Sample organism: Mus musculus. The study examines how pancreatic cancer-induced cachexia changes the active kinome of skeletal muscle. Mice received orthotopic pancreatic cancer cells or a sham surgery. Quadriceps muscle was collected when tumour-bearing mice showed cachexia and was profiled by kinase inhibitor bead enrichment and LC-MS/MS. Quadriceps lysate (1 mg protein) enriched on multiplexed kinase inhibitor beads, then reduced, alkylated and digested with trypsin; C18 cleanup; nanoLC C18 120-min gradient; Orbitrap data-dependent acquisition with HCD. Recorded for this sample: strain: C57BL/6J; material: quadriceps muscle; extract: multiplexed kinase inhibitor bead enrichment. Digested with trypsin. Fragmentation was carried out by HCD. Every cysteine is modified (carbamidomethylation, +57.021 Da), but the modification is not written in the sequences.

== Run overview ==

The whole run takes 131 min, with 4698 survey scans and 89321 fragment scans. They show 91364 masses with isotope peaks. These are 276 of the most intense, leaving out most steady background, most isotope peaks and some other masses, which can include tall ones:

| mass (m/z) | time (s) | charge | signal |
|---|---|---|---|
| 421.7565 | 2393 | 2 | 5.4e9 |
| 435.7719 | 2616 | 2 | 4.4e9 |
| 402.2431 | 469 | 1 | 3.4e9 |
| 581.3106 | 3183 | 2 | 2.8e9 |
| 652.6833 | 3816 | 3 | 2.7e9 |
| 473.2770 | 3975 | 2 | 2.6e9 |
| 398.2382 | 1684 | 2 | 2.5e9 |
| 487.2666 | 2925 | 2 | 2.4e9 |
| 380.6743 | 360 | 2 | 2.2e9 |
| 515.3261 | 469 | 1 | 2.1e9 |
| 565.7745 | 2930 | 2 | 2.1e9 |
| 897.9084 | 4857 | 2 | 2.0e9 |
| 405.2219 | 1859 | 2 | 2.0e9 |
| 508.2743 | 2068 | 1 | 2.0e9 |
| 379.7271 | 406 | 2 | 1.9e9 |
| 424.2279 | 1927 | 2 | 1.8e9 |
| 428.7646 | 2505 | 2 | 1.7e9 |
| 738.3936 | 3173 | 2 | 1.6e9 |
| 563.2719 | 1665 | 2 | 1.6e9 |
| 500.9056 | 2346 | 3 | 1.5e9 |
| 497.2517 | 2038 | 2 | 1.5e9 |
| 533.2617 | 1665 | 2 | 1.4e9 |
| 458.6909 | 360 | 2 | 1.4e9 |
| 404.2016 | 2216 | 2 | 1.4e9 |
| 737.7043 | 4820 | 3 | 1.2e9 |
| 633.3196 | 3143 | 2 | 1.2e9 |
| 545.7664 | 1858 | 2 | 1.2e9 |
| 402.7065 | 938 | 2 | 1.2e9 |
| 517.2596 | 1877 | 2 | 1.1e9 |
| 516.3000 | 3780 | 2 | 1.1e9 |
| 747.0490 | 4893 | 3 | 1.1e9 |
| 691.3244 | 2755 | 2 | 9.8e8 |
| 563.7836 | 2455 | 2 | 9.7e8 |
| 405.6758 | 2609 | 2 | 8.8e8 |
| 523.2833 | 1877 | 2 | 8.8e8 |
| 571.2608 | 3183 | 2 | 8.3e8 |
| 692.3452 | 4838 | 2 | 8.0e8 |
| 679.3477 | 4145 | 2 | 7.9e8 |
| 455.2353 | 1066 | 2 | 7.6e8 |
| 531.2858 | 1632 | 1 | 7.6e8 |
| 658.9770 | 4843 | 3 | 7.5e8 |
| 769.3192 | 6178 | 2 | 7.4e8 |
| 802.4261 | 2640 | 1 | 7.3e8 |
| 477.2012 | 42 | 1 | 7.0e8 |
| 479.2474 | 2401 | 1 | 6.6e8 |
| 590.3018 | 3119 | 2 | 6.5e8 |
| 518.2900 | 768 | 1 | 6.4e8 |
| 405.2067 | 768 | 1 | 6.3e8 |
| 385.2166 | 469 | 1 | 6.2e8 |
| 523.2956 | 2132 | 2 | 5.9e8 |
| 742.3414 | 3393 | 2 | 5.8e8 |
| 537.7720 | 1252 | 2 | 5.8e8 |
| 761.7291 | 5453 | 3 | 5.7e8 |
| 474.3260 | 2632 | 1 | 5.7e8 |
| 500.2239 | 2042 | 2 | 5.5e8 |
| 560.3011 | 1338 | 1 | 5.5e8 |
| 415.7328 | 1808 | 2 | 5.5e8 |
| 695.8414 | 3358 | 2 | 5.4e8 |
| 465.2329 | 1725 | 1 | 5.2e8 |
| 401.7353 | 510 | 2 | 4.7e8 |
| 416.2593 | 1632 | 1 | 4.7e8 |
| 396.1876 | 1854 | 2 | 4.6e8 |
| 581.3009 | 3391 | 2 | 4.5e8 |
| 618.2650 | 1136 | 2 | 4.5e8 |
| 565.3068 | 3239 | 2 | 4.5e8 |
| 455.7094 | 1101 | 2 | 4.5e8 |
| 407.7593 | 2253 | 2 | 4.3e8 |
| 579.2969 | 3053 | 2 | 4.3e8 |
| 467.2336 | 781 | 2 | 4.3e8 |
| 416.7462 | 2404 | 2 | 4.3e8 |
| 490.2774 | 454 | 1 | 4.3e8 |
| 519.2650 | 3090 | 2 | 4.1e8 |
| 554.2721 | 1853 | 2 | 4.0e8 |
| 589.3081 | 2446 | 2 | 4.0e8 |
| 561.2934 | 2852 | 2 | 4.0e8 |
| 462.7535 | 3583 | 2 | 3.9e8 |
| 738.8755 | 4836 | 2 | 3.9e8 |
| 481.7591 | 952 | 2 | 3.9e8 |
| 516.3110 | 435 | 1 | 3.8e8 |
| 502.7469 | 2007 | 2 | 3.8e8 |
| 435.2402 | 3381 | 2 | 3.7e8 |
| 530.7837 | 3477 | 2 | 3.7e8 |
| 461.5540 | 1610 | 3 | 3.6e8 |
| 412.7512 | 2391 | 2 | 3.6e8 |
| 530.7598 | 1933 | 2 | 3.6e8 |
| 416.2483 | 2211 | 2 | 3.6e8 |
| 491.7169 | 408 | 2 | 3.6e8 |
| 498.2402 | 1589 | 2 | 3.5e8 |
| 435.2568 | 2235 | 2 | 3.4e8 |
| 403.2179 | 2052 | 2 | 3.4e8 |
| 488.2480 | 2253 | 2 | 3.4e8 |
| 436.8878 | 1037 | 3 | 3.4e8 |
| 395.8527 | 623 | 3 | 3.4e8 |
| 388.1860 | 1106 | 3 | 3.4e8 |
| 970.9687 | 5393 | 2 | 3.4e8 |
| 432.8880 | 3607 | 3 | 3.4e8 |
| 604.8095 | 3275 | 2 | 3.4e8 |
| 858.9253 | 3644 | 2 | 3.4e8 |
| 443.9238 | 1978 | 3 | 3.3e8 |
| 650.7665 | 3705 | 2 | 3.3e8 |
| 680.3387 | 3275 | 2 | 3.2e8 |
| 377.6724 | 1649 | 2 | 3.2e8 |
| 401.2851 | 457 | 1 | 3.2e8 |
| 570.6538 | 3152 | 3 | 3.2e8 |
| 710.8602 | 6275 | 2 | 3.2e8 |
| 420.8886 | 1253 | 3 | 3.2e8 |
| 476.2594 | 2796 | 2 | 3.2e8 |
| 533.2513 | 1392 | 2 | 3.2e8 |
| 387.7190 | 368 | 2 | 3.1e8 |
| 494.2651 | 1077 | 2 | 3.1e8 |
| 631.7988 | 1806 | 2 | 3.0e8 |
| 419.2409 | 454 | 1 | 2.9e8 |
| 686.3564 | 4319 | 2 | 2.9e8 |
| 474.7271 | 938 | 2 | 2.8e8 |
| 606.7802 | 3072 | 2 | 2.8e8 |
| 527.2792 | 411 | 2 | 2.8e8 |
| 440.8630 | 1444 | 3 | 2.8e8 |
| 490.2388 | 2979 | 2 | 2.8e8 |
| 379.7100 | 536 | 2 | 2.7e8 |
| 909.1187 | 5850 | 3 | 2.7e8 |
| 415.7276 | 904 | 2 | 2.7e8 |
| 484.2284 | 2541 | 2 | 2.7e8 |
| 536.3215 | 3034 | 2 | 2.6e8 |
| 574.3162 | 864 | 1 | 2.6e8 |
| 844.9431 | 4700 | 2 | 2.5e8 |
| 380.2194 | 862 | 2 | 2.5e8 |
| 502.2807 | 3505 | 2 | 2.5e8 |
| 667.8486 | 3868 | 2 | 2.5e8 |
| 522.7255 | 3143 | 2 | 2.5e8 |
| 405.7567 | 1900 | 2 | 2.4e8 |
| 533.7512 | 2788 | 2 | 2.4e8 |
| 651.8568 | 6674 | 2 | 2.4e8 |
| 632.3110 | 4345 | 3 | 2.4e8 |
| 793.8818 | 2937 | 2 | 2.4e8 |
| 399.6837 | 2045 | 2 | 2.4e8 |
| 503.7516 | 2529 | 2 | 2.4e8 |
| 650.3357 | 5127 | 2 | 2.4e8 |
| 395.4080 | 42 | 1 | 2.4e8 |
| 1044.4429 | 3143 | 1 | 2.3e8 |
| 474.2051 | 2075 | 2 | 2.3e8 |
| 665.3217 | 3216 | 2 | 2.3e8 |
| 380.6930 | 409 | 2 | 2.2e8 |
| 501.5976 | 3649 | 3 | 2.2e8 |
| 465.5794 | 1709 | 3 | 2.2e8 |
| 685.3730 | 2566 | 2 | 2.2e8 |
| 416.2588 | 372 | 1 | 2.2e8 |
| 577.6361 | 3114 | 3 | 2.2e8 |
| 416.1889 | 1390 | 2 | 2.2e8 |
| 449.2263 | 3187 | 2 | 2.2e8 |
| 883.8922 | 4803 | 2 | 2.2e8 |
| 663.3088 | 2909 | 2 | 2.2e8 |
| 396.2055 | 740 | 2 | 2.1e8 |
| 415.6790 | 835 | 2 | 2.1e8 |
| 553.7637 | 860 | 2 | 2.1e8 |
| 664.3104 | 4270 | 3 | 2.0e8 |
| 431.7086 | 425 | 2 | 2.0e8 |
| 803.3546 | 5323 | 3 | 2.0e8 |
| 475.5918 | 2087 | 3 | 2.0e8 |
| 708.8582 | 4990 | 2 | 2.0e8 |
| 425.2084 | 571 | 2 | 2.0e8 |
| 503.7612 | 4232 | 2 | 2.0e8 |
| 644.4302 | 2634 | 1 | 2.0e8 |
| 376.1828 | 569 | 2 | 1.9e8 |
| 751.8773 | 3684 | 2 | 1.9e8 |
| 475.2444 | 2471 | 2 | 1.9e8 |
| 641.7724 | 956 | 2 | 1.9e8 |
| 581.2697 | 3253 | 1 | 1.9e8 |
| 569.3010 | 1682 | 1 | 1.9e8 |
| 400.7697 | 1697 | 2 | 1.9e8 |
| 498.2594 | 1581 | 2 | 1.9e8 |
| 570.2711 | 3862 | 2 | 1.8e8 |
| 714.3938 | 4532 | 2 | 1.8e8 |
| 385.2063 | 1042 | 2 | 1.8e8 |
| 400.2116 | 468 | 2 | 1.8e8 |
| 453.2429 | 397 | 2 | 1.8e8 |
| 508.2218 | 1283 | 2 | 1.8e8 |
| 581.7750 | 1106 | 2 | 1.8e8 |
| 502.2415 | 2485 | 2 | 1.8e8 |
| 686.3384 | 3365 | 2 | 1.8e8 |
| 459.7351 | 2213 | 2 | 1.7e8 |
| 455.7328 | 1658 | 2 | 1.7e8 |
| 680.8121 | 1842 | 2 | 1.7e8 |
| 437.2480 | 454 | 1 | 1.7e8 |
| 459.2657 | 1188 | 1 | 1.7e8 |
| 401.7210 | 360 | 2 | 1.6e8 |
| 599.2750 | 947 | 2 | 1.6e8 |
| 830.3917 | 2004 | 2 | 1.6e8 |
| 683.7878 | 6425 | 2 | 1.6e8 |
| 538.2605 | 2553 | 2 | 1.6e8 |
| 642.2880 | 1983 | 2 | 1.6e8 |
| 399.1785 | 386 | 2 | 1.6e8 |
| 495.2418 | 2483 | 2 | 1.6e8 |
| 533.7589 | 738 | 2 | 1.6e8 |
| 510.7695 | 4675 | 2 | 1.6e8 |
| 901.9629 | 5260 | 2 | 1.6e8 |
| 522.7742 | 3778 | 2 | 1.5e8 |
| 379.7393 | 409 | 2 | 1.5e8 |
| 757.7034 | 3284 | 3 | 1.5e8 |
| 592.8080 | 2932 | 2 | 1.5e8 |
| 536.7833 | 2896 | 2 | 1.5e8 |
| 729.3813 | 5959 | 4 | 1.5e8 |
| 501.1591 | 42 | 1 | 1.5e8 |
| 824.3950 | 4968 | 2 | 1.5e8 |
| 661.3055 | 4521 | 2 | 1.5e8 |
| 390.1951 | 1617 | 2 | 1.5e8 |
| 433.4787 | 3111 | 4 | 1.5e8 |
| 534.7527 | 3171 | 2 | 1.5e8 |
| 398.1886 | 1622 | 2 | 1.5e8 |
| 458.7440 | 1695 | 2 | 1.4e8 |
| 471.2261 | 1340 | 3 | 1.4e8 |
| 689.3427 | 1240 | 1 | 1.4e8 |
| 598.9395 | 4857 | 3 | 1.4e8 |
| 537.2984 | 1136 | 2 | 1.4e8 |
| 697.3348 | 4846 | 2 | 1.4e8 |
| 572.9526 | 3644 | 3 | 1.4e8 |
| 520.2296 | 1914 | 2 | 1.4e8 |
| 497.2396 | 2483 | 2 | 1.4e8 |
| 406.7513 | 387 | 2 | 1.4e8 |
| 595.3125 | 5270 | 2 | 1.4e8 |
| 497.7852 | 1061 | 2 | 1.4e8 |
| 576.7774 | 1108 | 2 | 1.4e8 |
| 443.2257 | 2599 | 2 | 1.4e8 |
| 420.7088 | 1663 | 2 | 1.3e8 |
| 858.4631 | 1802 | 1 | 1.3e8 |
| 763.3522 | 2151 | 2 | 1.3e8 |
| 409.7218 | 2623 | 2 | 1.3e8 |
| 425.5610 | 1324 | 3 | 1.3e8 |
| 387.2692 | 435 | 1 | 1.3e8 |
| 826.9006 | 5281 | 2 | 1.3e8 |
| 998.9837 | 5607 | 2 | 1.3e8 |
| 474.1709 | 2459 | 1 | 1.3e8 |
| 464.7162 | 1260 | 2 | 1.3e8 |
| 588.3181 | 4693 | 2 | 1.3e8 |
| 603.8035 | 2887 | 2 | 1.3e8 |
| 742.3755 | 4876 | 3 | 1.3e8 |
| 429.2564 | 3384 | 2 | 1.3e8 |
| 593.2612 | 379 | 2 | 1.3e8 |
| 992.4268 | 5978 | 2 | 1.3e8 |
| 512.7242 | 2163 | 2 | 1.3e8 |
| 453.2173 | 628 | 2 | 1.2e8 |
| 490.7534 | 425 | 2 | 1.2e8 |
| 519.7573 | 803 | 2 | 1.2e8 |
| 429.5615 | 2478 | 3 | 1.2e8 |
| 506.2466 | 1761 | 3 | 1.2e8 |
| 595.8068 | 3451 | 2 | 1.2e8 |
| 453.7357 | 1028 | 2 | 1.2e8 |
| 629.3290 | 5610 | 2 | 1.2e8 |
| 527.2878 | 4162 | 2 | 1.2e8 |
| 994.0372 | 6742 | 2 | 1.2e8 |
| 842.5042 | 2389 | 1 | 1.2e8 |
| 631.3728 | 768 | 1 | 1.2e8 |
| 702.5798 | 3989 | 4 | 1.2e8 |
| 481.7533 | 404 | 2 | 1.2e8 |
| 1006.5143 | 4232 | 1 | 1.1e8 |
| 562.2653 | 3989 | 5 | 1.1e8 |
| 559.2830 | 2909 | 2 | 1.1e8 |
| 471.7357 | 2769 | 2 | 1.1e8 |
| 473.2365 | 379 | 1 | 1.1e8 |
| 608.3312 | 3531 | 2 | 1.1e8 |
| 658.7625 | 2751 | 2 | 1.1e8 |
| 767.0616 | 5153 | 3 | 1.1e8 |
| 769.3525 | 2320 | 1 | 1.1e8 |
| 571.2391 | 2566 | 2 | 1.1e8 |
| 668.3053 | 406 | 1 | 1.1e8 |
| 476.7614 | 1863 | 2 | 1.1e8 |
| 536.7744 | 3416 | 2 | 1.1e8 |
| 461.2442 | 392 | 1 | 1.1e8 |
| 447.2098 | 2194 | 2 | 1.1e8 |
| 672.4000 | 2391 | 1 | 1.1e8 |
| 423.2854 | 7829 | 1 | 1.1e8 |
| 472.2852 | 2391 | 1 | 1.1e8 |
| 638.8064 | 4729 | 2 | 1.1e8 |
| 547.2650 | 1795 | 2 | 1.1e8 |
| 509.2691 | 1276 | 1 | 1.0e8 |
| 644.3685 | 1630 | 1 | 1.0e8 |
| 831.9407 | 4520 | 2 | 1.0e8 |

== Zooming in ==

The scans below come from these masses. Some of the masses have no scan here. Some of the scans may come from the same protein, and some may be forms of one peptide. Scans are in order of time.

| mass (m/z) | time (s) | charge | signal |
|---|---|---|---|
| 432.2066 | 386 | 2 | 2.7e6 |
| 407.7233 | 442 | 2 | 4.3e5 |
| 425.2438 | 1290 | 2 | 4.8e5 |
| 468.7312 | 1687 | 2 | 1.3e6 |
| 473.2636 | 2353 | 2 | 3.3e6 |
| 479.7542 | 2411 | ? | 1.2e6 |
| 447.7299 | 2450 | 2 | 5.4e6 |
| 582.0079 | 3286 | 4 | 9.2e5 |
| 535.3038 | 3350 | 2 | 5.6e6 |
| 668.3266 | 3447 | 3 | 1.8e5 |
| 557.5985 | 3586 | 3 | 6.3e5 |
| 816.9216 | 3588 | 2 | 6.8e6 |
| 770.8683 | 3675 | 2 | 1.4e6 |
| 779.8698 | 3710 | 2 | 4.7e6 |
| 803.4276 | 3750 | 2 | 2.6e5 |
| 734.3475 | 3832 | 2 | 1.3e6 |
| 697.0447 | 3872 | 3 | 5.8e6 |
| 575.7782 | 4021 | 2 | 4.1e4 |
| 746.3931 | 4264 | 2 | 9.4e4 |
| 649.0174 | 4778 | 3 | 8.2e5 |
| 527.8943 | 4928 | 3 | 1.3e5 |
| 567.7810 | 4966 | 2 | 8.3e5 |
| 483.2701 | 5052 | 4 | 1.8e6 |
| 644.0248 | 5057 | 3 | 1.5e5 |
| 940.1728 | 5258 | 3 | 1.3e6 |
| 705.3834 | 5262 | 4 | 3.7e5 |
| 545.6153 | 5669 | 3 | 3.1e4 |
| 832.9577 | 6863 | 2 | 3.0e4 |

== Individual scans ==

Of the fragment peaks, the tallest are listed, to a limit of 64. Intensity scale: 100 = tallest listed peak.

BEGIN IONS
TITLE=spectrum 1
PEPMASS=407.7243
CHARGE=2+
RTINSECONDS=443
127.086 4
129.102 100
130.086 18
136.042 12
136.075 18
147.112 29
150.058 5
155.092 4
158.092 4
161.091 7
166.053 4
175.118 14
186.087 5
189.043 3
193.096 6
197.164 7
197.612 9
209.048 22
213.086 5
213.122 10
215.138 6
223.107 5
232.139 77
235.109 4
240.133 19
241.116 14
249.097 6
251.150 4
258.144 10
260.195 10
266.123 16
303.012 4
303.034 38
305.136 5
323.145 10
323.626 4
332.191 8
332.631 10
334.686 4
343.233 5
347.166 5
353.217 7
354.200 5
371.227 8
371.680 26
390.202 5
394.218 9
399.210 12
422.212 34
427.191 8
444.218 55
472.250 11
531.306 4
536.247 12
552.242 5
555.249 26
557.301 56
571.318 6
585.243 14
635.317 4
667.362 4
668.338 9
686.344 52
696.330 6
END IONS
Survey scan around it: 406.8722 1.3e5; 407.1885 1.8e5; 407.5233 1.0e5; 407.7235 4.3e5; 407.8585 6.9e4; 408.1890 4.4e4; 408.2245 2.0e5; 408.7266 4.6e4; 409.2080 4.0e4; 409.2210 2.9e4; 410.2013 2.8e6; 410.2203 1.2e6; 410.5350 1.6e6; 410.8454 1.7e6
Peak annotations:
y1-NH3	158.092
y1	175.118
y2	232.139
b2-H2O	240.133
b2-NH3	241.116
b2	258.144
a3	343.233
y3	347.166
b3-H2O	353.217
b3-NH3	354.200
b3	371.227
precursor-NH3++	399.210
y4-NH3	427.191
y4	444.218
y5	557.301
y6-H2O	668.338
y6	686.344
Best hit: KELPDGR
Est. probability: 0.99

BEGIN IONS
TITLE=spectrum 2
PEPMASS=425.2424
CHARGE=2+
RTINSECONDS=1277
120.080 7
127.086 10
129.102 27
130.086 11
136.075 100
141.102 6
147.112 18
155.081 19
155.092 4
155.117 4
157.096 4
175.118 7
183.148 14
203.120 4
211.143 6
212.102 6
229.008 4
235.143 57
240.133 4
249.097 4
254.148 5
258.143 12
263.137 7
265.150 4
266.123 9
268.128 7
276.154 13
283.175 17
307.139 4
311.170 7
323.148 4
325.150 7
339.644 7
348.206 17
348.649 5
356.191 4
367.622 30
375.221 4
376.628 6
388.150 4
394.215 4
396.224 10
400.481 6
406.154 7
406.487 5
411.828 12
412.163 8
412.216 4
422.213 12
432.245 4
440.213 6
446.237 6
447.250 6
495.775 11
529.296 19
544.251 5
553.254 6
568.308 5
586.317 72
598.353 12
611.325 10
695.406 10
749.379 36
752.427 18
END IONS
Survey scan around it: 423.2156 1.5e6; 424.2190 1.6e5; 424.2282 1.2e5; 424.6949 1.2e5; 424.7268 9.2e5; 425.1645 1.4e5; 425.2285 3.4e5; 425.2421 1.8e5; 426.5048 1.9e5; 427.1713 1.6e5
Peak annotations:
a2	127.086
y1-H2O	129.102
y1-NH3	130.086
y1	147.112
b2	155.081
y7++	348.206
y6	598.353
y7	695.406
y8	752.427
Best hit: PGPPTGPVK
Est. probability: 0.75

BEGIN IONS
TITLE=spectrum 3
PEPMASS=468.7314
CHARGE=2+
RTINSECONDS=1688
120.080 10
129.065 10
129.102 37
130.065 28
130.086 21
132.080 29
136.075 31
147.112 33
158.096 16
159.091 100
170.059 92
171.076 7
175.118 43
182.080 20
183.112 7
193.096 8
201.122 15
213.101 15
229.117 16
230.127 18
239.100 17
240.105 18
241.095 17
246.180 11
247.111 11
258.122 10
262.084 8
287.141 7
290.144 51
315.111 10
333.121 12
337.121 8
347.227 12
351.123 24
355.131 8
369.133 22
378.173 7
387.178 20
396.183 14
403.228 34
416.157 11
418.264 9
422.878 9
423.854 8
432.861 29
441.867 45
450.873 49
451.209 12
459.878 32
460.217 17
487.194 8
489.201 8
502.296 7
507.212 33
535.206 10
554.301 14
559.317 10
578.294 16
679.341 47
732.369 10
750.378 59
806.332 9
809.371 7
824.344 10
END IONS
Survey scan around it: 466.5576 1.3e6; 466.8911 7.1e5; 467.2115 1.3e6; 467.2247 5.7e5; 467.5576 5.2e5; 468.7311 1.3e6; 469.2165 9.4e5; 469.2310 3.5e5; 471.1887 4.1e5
Peak annotations:
y1-H2O	129.102
y1-NH3	130.086
y1	147.112
imm(W)	159.091
y4-NH3++	201.122
a2	230.127
y2	246.180
b2	258.122
internal-ATC-H2O	315.111
internal-ATC	333.121
y3	347.227
y4	418.264
precursor-NH3++	460.217
y5	578.294
y6	679.341
y7-H2O	732.369
y7	750.378
Best hit: WATCATVK
Est. probability: 0.99

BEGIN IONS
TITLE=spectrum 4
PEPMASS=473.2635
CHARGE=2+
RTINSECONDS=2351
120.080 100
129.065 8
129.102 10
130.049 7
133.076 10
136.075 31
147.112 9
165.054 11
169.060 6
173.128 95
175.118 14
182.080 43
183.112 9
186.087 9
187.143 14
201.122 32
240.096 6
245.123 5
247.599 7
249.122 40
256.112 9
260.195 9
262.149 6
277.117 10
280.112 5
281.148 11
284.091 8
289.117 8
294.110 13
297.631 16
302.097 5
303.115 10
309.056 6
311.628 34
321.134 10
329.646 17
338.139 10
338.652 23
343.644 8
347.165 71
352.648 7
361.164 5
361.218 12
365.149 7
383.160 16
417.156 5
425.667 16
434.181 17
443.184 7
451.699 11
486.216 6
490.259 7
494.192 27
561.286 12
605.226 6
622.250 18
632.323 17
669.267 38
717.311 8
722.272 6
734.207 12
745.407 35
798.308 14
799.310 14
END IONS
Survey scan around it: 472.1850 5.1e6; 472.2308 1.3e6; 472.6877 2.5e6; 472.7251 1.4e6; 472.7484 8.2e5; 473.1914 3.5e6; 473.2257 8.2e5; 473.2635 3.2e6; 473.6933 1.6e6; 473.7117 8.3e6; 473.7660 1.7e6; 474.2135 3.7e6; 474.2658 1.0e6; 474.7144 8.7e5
Peak annotations:
y1-H2O	129.102
y1	147.112
a2	173.128
b2-H2O	183.112
b2	201.122
y2	260.195
y5++	281.148
internal-GED	302.097
y5	561.286
y6	632.323
y7	745.407
Best hit: TVLAGEDLK
Est. probability: 0.99

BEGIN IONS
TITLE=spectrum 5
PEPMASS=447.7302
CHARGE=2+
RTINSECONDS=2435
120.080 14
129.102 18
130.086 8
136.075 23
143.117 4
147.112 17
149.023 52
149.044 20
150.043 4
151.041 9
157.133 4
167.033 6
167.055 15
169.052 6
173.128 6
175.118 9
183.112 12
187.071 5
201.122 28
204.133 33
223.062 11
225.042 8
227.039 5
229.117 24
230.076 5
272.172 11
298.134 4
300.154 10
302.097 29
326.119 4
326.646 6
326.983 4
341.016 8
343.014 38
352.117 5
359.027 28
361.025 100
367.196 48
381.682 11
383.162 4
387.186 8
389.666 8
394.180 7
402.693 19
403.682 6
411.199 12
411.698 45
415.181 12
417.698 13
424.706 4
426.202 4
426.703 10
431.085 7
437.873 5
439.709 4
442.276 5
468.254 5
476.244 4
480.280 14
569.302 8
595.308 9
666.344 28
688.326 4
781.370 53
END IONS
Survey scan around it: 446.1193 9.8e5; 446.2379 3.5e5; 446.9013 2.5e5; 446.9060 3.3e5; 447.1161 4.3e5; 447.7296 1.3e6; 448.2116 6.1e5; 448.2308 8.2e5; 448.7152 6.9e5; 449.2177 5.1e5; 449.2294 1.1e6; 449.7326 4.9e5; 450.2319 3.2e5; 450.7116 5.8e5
Peak annotations:
y1-H2O	129.102
y1-NH3	130.086
imm(Y)	136.075
y1	147.112
a2	201.122
y2	204.133
b2	229.117
b3	300.154
internal-DAD	302.097
y3	367.196
a4	387.186
b4	415.181
y4	480.280
y5	595.308
y6	666.344
y7	781.370
Best hit: IDADIYGK
Est. probability: 0.99

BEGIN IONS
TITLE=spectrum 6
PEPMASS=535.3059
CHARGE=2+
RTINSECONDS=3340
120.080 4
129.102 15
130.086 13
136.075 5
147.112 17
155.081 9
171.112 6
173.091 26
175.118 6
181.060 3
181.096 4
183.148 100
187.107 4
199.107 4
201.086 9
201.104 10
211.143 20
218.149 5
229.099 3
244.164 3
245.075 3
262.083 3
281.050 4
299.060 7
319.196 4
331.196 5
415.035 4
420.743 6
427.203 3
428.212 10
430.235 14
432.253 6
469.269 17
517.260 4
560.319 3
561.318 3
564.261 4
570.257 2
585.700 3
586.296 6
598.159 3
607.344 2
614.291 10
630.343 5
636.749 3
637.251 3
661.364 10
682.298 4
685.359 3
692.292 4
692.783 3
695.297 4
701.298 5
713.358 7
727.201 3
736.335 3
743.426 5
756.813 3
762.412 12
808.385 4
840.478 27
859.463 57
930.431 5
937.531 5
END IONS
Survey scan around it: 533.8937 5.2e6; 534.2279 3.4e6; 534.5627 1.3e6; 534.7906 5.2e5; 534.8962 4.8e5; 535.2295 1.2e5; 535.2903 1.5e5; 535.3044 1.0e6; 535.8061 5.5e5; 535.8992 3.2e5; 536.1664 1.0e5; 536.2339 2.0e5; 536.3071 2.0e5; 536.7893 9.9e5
Peak annotations:
y1-H2O	129.102
y1-NH3	130.086
y1	147.112
internal-PT-CO	171.112
internal-PT-H2O	181.096
a2	183.148
internal-PT	199.107
b2	211.143
internal-PTTQ	428.212
y7++	430.235
y4	560.319
internal-PTTQW	614.291
y5	661.364
internal-PTTQWV	713.358
y6	762.412
y7	859.463
Best hit: PIPTTQWVK
Est. probability: 0.99

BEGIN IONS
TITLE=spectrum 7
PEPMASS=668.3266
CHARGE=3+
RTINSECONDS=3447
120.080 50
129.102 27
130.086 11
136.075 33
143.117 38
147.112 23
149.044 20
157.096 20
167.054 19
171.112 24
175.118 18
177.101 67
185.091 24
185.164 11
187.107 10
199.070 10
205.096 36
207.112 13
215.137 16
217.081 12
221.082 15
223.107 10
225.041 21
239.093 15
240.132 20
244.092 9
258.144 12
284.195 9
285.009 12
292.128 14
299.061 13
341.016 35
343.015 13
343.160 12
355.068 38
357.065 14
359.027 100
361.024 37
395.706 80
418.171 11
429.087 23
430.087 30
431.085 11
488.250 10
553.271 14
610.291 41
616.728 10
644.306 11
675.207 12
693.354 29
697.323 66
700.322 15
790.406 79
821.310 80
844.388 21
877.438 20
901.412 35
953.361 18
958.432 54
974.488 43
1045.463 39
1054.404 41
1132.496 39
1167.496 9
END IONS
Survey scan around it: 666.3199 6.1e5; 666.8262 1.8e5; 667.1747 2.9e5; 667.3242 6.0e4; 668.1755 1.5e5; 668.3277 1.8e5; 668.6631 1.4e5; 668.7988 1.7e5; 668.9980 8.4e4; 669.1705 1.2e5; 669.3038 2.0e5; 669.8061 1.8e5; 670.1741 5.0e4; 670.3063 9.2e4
Peak annotations:
y1-H2O	129.102
y1-NH3	130.086
imm(Y)	136.075
y1	147.112
b2	187.107
b3-H2O	240.132
b3	258.144
y7++	395.706
y6	693.354
b8	700.322
y7	790.406
y8	877.438
y9	974.488
Best hit: VSAENAAGLSEPSPPSAYQK
Est. probability: 0.90

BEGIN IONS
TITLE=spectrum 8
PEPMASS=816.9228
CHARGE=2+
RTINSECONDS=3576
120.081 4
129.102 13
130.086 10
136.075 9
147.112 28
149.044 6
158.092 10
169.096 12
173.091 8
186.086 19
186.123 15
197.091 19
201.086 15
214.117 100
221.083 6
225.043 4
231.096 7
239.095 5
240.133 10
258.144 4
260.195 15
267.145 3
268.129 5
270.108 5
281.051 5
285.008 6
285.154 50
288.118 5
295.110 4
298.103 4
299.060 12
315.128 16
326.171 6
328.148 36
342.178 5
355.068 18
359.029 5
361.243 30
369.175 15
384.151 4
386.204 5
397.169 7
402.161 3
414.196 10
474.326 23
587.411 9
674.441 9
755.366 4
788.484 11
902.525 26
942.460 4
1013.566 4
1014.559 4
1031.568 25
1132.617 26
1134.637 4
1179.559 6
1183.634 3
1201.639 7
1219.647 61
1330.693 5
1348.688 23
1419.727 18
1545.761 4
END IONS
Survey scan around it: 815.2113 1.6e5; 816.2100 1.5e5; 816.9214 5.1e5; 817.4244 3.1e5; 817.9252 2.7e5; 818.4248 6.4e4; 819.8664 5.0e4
Peak annotations:
y1-H2O	129.102
y1-NH3	130.086
y1	147.112
internal-NA-CO	158.092
internal-AE-CO	173.091
internal-NA	186.086
a2	186.123
b2-NH3	197.091
internal-AE	201.086
b2	214.117
internal-TE	231.096
y2	260.195
b3-H2O	267.145
b3-NH3	268.129
internal-AES-H2O	270.108
b3	285.154
internal-AES	288.118
internal-NAE	315.128
y3	361.243
a4	386.204
b4-NH3	397.169
internal-NAES	402.161
b4	414.196
y4	474.326
y5	587.411
y6	674.441
y7	788.484
y8	902.525
y9-H2O	1013.566
y9	1031.568
y10	1132.617
y11-H2O	1201.639
y11	1219.647
y12	1348.688
y13	1419.727
Best hit: VNAESTENNSLLTIK
Est. probability: 0.99

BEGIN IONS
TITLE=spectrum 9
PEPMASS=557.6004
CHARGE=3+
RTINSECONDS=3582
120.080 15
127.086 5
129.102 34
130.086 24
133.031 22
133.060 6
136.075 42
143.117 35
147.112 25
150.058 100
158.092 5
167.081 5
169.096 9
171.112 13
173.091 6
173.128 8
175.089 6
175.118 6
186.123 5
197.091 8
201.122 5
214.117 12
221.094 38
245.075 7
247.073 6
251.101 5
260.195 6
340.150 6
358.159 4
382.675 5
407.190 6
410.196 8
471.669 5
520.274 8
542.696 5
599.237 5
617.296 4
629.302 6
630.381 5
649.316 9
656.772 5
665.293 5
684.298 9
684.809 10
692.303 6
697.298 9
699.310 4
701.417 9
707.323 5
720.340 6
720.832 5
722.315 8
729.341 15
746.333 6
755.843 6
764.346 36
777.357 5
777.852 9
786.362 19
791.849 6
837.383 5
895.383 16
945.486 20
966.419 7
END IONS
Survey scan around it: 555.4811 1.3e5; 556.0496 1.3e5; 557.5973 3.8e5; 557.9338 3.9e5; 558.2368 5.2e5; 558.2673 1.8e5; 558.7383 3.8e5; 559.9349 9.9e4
Peak annotations:
y1-H2O	129.102
y1-NH3	130.086
y1	147.112
a2	186.123
b2-NH3	197.091
b2	214.117
y2	260.195
y11++	629.302
y13-H2O++	720.340
y13-NH3++	720.832
y13++	729.341
y14-H2O++	777.357
y14-NH3++	777.852
y14++	786.362
Best hit: VNAESTENNSLLTIK + a calcium ion in place of two protons (+37.947 Da) (site open)
Est. probability: 0.40

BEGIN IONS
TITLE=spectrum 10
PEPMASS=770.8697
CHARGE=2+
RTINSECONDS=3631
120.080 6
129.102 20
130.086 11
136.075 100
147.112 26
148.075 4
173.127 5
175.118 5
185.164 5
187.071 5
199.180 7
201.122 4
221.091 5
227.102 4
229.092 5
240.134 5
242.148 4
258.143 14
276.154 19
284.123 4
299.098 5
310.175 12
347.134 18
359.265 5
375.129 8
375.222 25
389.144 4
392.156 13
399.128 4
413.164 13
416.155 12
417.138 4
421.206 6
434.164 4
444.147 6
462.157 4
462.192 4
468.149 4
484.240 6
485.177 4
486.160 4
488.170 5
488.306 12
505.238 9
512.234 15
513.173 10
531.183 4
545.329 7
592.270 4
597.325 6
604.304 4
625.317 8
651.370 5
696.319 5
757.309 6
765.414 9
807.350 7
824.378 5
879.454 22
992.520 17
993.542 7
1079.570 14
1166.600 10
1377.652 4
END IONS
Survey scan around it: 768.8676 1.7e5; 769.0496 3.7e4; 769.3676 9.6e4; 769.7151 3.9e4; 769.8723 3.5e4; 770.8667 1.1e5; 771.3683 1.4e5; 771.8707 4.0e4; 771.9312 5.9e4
Peak annotations:
y1-H2O	129.102
y1-NH3	130.086
imm(Y)	136.075
y1	147.112
internal-SI-CO	173.127
internal-SI	201.122
internal-NN	229.092
y2-H2O	258.143
y2	276.154
internal-D(-h2o)GGS	299.098
a4	347.134
b4	375.129
y3	375.222
internal-NNY	392.156
a5	434.164
b5-H2O	444.147
b5	462.157
y4	488.306
internal-INNY	505.238
b6-H2O	531.183
y5	651.370
y6	765.414
y7	879.454
y9	1079.570
y10	1166.600
y13	1377.652
Best hit: YD(-h2o)GGSSINNYIVEK
Est. probability: 0.85

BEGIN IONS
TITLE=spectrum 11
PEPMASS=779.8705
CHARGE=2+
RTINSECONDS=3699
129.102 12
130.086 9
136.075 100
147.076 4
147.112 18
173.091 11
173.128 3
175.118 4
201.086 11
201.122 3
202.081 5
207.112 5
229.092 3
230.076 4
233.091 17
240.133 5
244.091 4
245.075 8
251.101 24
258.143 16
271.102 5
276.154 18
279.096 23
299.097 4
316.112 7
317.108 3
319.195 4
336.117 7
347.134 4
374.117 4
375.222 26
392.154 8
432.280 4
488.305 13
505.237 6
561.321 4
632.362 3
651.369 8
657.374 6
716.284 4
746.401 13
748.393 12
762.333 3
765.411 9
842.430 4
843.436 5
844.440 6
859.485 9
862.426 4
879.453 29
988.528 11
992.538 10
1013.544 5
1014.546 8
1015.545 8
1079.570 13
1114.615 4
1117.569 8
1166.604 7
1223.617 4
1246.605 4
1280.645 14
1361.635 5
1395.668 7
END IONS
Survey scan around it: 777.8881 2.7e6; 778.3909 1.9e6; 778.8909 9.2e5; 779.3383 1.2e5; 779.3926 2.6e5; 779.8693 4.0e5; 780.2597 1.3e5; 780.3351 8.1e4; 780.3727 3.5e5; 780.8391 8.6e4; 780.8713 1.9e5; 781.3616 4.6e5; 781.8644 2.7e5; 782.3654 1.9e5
Relative to scan 10, this peptide measures about 18.00 Da heavier. Shared peaks include scan 10's y2, y3, y4, y5, y6, y7, y9 and y10. Moved by the same mass: that scan's y13 to 1395.668.
Peak annotations:
y1-H2O	129.102
y1-NH3	130.086
imm(Y)	136.075
y1	147.112
internal-SI-CO	173.128
internal-SI	201.122
internal-GGS	202.081
internal-NN	229.092
internal-DGG	230.076
a2	251.101
y2-H2O	258.143
y2	276.154
b2	279.096
internal-DGGS	317.108
b3	336.117
y3	375.222
internal-NNY	392.154
y4	488.305
internal-INNY	505.237
y5	651.369
y6	765.411
y7-NH3	862.426
y7	879.453
y8	992.538
y9	1079.570
y10	1166.604
y11	1223.617
y12	1280.645
y13	1395.668
Best hit: YDGGSSINNYIVEK
Est. probability: 0.99

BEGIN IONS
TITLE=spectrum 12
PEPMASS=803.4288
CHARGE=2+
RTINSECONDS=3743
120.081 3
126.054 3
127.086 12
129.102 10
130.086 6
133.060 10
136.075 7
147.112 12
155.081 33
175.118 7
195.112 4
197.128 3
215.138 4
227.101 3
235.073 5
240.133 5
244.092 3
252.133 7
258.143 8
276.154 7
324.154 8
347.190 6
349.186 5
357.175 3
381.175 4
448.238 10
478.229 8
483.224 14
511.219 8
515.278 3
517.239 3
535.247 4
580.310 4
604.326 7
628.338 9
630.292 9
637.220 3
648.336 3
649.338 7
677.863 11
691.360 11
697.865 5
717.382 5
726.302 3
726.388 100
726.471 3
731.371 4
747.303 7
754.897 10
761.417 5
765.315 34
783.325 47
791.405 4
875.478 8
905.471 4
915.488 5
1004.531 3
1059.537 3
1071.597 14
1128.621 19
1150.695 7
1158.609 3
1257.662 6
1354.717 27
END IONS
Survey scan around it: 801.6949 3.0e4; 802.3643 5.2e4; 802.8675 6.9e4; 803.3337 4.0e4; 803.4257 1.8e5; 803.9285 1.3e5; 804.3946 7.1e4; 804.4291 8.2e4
Peak annotations:
a2	127.086
y1-H2O	129.102
y1-NH3	130.086
y1	147.112
b2	155.081
internal-PP	195.112
internal-PV	197.128
internal-PE	227.101
b3	252.133
y2-H2O	258.143
y2	276.154
internal-PPE	324.154
y3	347.190
b4	349.186
internal-GPPE	381.175
y4	448.238
b5	478.229
b6-H2O	517.239
b6	535.247
y6	604.326
y14++	677.863
y7	691.360
y15-H2O++	717.382
y15++	726.388
b8	731.371
y16++	754.897
y9	875.478
b10	915.488
b12	1059.537
y11	1071.597
y12	1128.621
b13	1158.609
y13	1257.662
y14	1354.717
Best hit: PGPPEGPVAISGVTAEK
Est. probability: 0.99

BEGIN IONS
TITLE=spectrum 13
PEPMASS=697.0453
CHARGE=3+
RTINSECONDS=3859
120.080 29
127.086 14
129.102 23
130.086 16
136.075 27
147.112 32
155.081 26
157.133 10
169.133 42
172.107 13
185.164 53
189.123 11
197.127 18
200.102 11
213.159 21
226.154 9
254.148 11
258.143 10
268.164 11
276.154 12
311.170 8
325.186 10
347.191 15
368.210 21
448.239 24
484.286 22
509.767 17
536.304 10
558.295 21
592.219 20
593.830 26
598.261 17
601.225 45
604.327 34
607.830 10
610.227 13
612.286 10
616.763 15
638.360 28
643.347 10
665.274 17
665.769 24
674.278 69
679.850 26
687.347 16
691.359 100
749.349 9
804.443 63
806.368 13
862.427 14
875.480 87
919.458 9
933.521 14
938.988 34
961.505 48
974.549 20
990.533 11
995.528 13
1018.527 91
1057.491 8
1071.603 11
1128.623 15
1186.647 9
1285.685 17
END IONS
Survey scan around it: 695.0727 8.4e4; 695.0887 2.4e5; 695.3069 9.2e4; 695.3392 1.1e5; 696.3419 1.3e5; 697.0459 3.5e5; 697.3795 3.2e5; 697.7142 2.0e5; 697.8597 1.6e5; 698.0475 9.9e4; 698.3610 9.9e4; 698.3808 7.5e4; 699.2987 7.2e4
Compared with scan 12, this peptide measures about 483.27 Da heavier. The peaks in common include that scan's y2, y3, y4, y6, y7, y9, y11 and y12. Moved by the same mass: that scan's b2 to 638.360 (b6 here), b5 to 961.505 (b9 here), b6 to 1018.527 (b10 here).
Peak annotations:
internal-PG-CO	127.086
y1-H2O	129.102
y1-NH3	130.086
y1	147.112
internal-PG	155.081
internal-PV-CO	169.133
a2	185.164
internal-PV	197.127
b2	213.159
internal-GPV	254.148
y2-H2O	258.143
internal-PVA	268.164
y2	276.154
b6-NH3++	311.170
internal-GPVA	325.186
y3	347.191
b7++	368.210
y4	448.239
b4	484.286
b10++	509.767
y11++	536.304
b11++	558.295
y6	604.327
b12++	607.830
b6	638.360
b13++	643.347
y7	691.359
y8	804.443
y9	875.480
y19++	938.988
b9	961.505
y10	974.549
a10	990.533
y20++	995.528
b10	1018.527
y11	1071.603
y12	1128.623
b13	1285.685
Best hit: VLDRPGPPEGPVAISGVTAEK
Est. probability: 0.99

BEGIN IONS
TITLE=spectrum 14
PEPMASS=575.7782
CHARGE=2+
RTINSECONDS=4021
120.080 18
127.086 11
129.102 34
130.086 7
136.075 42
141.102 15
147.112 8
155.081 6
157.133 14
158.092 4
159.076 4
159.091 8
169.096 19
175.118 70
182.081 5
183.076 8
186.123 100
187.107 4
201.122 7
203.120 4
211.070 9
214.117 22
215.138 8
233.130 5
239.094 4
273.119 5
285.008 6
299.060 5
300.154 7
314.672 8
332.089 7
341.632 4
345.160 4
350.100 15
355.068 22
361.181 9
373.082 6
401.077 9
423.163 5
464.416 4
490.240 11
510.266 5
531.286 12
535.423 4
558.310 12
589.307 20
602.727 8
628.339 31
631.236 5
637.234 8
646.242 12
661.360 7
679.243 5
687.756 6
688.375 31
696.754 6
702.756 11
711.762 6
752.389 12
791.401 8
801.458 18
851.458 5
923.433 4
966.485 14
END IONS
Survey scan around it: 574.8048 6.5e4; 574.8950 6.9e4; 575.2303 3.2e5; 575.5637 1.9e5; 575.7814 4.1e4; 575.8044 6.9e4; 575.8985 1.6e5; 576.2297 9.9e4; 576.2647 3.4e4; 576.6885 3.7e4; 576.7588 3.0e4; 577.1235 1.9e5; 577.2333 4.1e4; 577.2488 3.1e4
Peak annotations:
y1-NH3	158.092
imm(W)	159.091
y1	175.118
b3-H2O	332.089
b3	350.100
y3	490.240
y4	589.307
y5	688.375
y6	801.458
Best hit: DSM(ox)IVVWER
Est. probability: 0.99

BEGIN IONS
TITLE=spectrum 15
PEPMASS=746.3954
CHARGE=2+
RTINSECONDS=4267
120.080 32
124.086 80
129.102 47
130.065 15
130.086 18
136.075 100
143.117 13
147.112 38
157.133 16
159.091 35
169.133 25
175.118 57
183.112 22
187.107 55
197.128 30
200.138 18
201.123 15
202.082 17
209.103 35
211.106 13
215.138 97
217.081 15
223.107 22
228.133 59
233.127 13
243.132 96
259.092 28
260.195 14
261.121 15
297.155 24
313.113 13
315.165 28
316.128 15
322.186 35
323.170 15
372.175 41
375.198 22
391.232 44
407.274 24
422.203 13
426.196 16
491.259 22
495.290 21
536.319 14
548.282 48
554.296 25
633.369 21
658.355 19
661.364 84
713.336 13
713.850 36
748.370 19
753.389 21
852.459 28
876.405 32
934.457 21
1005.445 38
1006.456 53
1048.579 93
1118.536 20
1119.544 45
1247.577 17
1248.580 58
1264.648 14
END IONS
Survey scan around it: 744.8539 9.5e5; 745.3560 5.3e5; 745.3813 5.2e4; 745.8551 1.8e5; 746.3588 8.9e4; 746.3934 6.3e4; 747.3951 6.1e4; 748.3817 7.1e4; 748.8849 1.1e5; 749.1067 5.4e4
Peak annotations:
imm(F)	120.080
y1-H2O	129.102
y1-NH3	130.086
imm(Y)	136.075
y1	147.112
a2	200.138
b2-NH3	211.106
b2	228.133
b3-H2O	297.155
b3	315.165
y3	391.232
b4-H2O	426.196
internal-PVVAQ	495.290
y4	554.296
internal-PVVAQY	658.355
y6	753.389
y7	852.459
y9	1048.579
y11	1264.648
Best hit: LNSEPVVAQYPFK
Est. probability: 0.99

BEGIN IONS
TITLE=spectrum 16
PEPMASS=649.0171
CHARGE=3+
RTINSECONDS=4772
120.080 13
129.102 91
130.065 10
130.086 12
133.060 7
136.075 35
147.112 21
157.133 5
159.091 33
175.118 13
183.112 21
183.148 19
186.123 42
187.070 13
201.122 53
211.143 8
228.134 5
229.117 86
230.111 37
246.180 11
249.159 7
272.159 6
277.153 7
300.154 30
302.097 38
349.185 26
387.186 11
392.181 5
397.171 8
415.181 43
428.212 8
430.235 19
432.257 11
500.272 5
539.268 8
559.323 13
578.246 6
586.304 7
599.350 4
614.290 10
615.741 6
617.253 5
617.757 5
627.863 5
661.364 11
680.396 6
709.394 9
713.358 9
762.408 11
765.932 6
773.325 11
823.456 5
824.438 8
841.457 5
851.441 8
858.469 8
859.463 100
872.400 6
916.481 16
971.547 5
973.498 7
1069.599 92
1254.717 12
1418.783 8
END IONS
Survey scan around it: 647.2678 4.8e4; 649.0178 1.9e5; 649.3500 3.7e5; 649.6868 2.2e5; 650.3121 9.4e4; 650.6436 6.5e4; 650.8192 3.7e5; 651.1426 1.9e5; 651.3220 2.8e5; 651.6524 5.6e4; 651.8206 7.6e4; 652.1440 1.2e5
Compared with scan 6, this peptide measures about 875.43 Da heavier. The peaks in common include that scan's y1, y5, y6, y7 and y7++.
Peak annotations:
y1-H2O	129.102
y1-NH3	130.086
imm(Y)	136.075
y1	147.112
imm(W)	159.091
internal-PI-CO	183.148
internal-GK	186.123
internal-DA	187.070
a2	201.122
internal-PI	211.143
b2	229.117
internal-TQ	230.111
y2	246.180
internal-IY-CO	249.159
a3	272.159
internal-IY	277.153
b3	300.154
internal-DAD	302.097
internal-YGK	349.185
a4	387.186
internal-DIY	392.181
b4-H2O	397.171
b4	415.181
internal-PTTQ	428.212
y7++	430.235
y3	432.257
y10++	599.350
internal-PTTQW	614.290
y11++	627.863
y5	661.364
y12++	709.394
internal-PTTQWV	713.358
y6	762.408
y13++	765.932
y14++	823.456
y7-H2O	841.457
y7	859.463
y16++	916.481
b9	973.498
y9	1069.599
y11	1254.717
Best hit: IDADIYGKPIPTTQWVK
Est. probability: 0.99

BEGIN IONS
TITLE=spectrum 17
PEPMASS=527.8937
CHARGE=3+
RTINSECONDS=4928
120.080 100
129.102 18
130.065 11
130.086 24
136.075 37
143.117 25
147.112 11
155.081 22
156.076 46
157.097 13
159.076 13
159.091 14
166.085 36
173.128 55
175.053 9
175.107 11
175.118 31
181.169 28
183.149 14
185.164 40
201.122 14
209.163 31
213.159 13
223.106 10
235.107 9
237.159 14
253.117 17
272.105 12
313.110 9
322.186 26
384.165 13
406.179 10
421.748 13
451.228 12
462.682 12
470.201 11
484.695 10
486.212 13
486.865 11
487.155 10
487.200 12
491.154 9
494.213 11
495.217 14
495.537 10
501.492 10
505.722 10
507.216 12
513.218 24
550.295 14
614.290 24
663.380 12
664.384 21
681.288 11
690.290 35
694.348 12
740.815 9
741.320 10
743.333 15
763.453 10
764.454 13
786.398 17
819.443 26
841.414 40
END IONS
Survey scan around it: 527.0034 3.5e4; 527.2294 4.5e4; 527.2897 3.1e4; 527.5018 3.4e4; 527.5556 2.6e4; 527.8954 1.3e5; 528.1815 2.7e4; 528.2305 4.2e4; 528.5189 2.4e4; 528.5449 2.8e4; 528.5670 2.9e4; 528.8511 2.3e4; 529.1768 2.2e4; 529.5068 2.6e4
Peak annotations:
imm(F)	120.080
imm(Y)	136.075
a2	175.107
y1	175.118
y2	322.186
y3	451.228
y12+++	494.213
y4	614.290
y11-H2O++	681.288
y11++	690.290
y12++	740.815
y12++ iso1	741.320
y5	743.333
Best hit: TTGLEEGIEYEFR with a calcium ion in place of two protons (+37.947 Da) (unlocalised)
Est. probability: 0.90

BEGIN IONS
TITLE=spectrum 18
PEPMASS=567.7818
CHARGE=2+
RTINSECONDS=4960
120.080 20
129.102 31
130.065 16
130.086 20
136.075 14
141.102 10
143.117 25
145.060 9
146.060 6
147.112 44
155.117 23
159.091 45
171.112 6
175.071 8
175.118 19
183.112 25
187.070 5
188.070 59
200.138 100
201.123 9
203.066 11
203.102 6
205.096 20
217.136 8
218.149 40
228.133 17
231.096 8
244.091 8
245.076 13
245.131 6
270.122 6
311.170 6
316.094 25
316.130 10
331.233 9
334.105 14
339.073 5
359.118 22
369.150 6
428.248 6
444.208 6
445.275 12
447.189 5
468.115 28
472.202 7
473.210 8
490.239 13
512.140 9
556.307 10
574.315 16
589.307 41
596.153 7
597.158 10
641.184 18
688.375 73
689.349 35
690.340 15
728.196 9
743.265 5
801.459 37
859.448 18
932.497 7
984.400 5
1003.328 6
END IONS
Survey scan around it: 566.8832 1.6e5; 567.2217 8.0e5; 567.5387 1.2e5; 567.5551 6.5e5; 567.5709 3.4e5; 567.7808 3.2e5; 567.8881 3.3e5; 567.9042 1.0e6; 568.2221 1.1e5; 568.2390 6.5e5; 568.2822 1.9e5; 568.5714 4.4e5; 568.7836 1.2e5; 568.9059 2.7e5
Compared with scan 14, this peptide measures about 15.99 Da lighter. Shared peaks include scan 14's y1, y3, y4, y5 and y6. Moved by the same mass: scan 14's b3 to 334.105.
Peak annotations:
imm(W)	159.091
a2	175.071
y1	175.118
b2	203.066
b3-H2O	316.094
b3	334.105
b4	447.189
y3-NH3	473.210
y3	490.239
y4	589.307
y5	688.375
y6	801.459
y7	932.497
Best hit: DSMIVVWER
Est. probability: 0.99

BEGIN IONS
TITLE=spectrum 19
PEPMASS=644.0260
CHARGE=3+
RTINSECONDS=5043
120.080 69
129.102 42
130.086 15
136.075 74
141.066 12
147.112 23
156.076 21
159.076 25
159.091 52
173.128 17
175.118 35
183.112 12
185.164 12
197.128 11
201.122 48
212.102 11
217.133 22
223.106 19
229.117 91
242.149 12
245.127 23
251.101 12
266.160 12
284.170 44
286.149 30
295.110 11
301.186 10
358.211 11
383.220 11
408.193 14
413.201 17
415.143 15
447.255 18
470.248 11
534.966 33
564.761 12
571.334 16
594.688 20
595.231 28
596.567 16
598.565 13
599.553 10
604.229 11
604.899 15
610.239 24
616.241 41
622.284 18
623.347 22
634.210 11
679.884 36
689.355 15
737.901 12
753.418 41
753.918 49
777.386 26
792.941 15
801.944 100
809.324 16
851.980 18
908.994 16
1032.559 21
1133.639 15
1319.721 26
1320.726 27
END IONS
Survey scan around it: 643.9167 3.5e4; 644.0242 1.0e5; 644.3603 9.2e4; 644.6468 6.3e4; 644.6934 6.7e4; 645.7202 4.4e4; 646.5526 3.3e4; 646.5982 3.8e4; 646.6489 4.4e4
Peak annotations:
imm(F)	120.080
y1-H2O	129.102
y1-NH3	130.086
y1	147.112
imm(W)	159.091
internal-VP	197.128
a2	201.122
internal-PF-CO	217.133
b2	229.117
internal-PF	245.127
y2-H2O	266.160
y2	284.170
y4++	286.149
internal-PFI	358.211
y3	470.248
y14+++	534.966
internal-PFIGR	571.334
y11++	623.347
y12++	679.884
y13++	753.418
y13++ iso1	753.918
y14-H2O++	792.941
y14++	801.944
y16++	908.994
y9	1032.559
Best hit: IDVPFIGRPPPAVTWHK
Est. probability: 0.99

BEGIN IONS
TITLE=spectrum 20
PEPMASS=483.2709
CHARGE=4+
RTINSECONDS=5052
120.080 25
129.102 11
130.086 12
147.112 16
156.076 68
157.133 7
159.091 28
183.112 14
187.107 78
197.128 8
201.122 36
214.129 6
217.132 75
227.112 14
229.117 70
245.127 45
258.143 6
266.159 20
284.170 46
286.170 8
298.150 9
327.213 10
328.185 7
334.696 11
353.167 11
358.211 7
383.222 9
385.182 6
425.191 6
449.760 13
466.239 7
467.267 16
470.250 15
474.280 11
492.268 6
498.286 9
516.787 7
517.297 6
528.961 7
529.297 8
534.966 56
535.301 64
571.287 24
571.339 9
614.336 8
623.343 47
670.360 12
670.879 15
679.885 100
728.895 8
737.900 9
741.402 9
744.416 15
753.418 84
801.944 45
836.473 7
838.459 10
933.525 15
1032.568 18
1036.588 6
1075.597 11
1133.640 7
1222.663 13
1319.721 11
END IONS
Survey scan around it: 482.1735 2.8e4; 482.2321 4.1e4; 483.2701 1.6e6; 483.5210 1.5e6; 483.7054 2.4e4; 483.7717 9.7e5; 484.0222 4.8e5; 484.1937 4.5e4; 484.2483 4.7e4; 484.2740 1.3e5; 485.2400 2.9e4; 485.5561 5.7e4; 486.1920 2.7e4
Same neutral mass as scan 19, at another charge and at about the same time. The peaks in common include that scan's y2, y3, y9, y11++, y12++, y13++, y14++ and y14+++.
Peak annotations:
imm(F)	120.080
y1-H2O	129.102
y1-NH3	130.086
y1	147.112
imm(W)	159.091
internal-VP	197.128
a2	201.122
internal-GR	214.129
internal-PF-CO	217.132
y3-NH3++	227.112
b2	229.117
internal-PF	245.127
y2-H2O	266.159
y2	284.170
internal-IGR	327.213
b3	328.185
internal-PFI	358.211
internal-TWH	425.191
b8++	449.760
y3	470.250
internal-FIGR	474.280
b9++	498.286
y9++	516.787
y14+++	534.966
y14+++ iso1	535.301
y11-H2O++	614.336
y11++	623.343
y5	670.360
y12-H2O++	670.879
y12++	679.885
y6	741.402
y13-H2O++	744.416
y13++	753.418
y14++	801.944
y7	838.459
y9	1032.568
b10-NH3	1075.597
Best hit: IDVPFIGRPPPAVTWHK
Est. probability: 0.99

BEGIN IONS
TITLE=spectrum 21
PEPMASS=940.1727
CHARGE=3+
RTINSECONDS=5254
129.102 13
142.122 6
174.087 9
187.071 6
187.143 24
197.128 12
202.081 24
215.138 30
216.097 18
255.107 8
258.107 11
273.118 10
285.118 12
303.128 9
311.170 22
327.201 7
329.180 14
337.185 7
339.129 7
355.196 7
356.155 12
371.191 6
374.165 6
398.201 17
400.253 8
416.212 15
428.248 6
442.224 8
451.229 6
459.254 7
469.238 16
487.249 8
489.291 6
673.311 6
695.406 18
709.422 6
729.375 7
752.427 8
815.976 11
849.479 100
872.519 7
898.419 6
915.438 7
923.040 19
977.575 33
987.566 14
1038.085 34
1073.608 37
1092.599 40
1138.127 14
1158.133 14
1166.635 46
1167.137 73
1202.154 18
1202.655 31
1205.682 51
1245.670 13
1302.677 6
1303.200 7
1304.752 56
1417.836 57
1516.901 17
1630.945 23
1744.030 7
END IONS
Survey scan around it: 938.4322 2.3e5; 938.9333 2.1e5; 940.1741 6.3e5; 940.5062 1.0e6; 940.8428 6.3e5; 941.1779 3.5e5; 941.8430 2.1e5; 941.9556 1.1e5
Peak annotations:
y1-H2O	129.102
internal-NS-CO	174.087
internal-GE	187.071
a2	187.143
b2-H2O	197.128
internal-NS	202.081
b2	215.138
internal-TN	216.097
internal-NSA-H2O	255.107
internal-AGE	258.107
internal-NSA	273.118
internal-TNS-H2O	285.118
internal-TNS	303.128
b3-H2O	311.170
internal-LNV	327.201
b3	329.180
internal-TGPV	355.196
internal-TNSA	374.165
b4-H2O	398.201
y4	400.253
b4	416.212
internal-TLNV	428.248
a5	459.254
b5-H2O	469.238
b5	487.249
y10++	489.291
b7	673.311
y7	695.406
y14++	709.422
y8	752.427
y16++	815.976
y9	849.479
y17++	872.519
y18++	923.040
y10	977.575
y19++	987.566
y20++	1038.085
y21++	1073.608
y11	1092.599
y22++	1138.127
y23-NH3++	1158.133
y23++	1166.635
y23++ iso1	1167.137
y24++	1202.154
y24++ iso1	1202.655
y12	1205.682
y25++	1245.670
y13	1304.752
y14	1417.836
y15	1516.901
y16	1630.945
y17	1744.030
Best hit: LTNSAGEATETLNVIVLDKPGPPTGPVK
Est. probability: 0.99

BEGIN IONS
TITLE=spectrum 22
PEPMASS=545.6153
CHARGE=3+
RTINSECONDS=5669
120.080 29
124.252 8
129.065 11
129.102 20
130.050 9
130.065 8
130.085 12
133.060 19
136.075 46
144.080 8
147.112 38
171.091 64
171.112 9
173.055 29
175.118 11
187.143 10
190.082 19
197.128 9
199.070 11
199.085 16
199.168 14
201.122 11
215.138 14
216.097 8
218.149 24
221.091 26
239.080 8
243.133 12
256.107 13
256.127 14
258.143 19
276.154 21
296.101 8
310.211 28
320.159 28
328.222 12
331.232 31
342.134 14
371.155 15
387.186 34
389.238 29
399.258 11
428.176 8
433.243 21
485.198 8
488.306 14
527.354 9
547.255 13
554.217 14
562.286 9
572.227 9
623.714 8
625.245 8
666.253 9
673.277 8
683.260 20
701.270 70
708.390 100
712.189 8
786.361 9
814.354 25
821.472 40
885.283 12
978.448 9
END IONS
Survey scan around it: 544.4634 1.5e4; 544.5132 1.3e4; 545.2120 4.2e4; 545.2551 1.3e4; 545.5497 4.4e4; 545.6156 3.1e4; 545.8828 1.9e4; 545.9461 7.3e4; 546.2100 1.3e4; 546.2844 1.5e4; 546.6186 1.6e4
Peak annotations:
y1-H2O	129.102
y1-NH3	130.085
imm(Y)	136.075
y1	147.112
internal-LG	171.112
internal-DG	173.055
internal-EI-CO	215.138
internal-GY	221.091
internal-EI	243.133
b3	256.127
y2-H2O	258.143
y2	276.154
internal-GYV	320.159
b4	371.155
internal-GSEI	387.186
y3	389.238
b5	428.176
internal-LGYV	433.243
b6	485.198
y4	488.306
b7-H2O	554.217
b7	572.227
a8	673.277
b8-H2O	683.260
b8	701.270
y6	708.390
a9	786.361
b9	814.354
y7	821.472
Best hit: PASDGGSEILGYVLEK
Est. probability: 0.99

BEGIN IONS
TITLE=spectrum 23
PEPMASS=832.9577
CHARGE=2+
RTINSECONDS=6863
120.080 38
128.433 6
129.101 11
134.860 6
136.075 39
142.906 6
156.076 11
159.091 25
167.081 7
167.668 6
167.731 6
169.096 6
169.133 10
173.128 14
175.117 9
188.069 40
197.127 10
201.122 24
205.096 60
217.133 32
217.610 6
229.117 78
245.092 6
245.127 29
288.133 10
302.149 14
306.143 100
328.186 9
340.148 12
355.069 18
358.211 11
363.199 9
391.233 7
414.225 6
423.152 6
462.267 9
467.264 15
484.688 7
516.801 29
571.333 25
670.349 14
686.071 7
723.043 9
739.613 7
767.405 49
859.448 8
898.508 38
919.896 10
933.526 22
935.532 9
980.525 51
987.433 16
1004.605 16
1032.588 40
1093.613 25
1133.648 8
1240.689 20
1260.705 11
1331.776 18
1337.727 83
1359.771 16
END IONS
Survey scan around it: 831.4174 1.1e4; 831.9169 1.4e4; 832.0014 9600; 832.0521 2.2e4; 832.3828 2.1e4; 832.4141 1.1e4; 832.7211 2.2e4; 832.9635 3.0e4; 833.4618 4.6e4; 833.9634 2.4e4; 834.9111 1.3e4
Against scan 20, the neutral mass is about 265.15 Da lighter. Shared peaks include scan 20's b2 and b3. Moved by the same mass: that scan's y3 to 205.096 (y1 here), y9 to 767.405 (y7 here).
Peak annotations:
imm(F)	120.080
imm(W)	159.091
internal-PA	169.096
internal-VP-CO	169.133
internal-VP	197.127
a2	201.122
y1	205.096
internal-PF-CO	217.133
b2	229.117
internal-PF	245.127
y2-H2O	288.133
y2	306.143
b3	328.186
internal-PFI	358.211
internal-PPPA	363.199
internal-PPPAV	462.267
internal-PFIGR	571.333
y6	670.349
y7	767.405
b8	898.508
y9	980.525
y10	1093.613
y11	1240.689
b12	1260.705
a13	1331.776
y12	1337.727
b13	1359.771
Best hit: IDVPFIGRPPPAVTW
Est. probability: 0.99

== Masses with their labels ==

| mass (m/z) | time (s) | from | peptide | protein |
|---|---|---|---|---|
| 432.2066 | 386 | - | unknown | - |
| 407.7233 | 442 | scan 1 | KELPDGR | Ttn |
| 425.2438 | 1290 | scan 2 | PGPPTGPVK (uncertain) | Ttn, if the peptide is right |
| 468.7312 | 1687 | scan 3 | WATCATVK | Ttn |
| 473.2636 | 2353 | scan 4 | TVLAGEDLK | Ttn |
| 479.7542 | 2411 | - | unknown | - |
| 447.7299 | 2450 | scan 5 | IDADIYGK | Ttn |
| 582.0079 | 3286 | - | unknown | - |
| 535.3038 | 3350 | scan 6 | PIPTTQWVK | Ttn |
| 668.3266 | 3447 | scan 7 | VSAENAAGLSEPSPPSAYQK | Ttn |
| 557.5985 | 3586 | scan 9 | VNAESTENNSLLTIK with a calcium ion in place of two protons (+37.947 Da); the site is not settled (only a guess) | Ttn, if the peptide is right |
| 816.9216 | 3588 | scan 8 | VNAESTENNSLLTIK | Ttn |
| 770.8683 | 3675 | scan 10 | YD(-h2o)GGSSINNYIVEK | Ttn |
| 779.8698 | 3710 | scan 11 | YDGGSSINNYIVEK | Ttn |
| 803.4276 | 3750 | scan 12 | PGPPEGPVAISGVTAEK | Ttn |
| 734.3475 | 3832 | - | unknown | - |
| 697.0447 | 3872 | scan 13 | VLDRPGPPEGPVAISGVTAEK | Ttn |
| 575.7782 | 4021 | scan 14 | DSM(ox)IVVWER | Ttn |
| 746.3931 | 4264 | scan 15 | LNSEPVVAQYPFK | Ttn |
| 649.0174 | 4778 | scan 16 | IDADIYGKPIPTTQWVK | Ttn |
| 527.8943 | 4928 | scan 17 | TTGLEEGIEYEFR, carrying a calcium ion in place of two protons (+37.947 Da) at an undetermined site | Ttn |
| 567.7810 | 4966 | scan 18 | DSMIVVWER | Ttn |
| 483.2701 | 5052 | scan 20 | IDVPFIGRPPPAVTWHK | Ttn |
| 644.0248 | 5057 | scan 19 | IDVPFIGRPPPAVTWHK | Ttn |
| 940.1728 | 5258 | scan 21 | LTNSAGEATETLNVIVLDKPGPPTGPVK | Ttn |
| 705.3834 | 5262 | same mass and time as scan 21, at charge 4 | LTNSAGEATETLNVIVLDKPGPPTGPVK | Ttn |
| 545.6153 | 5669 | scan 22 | PASDGGSEILGYVLEK | Ttn |
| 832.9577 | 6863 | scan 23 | IDVPFIGRPPPAVTW | Ttn |

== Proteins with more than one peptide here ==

- Scans 1, 3, 4, 5, 6, 7, 8, 10, 11, 12, 13, 14, 15, 16, 17, 18, 19, 20, 21, 22 and 23: 18 peptides of Titin (Ttn, A2ASS6). These scans cover residues 23884-23891, 23947-23972, 23983-23997, 24011-24038, 24056-24069, 24116-24128, 24191-24203, 24267-24273, 24352-24368, 24422-24442, 24540-24564 and 24600-24619 of its 35213 residues. Scans 2 and 9 may belong here too.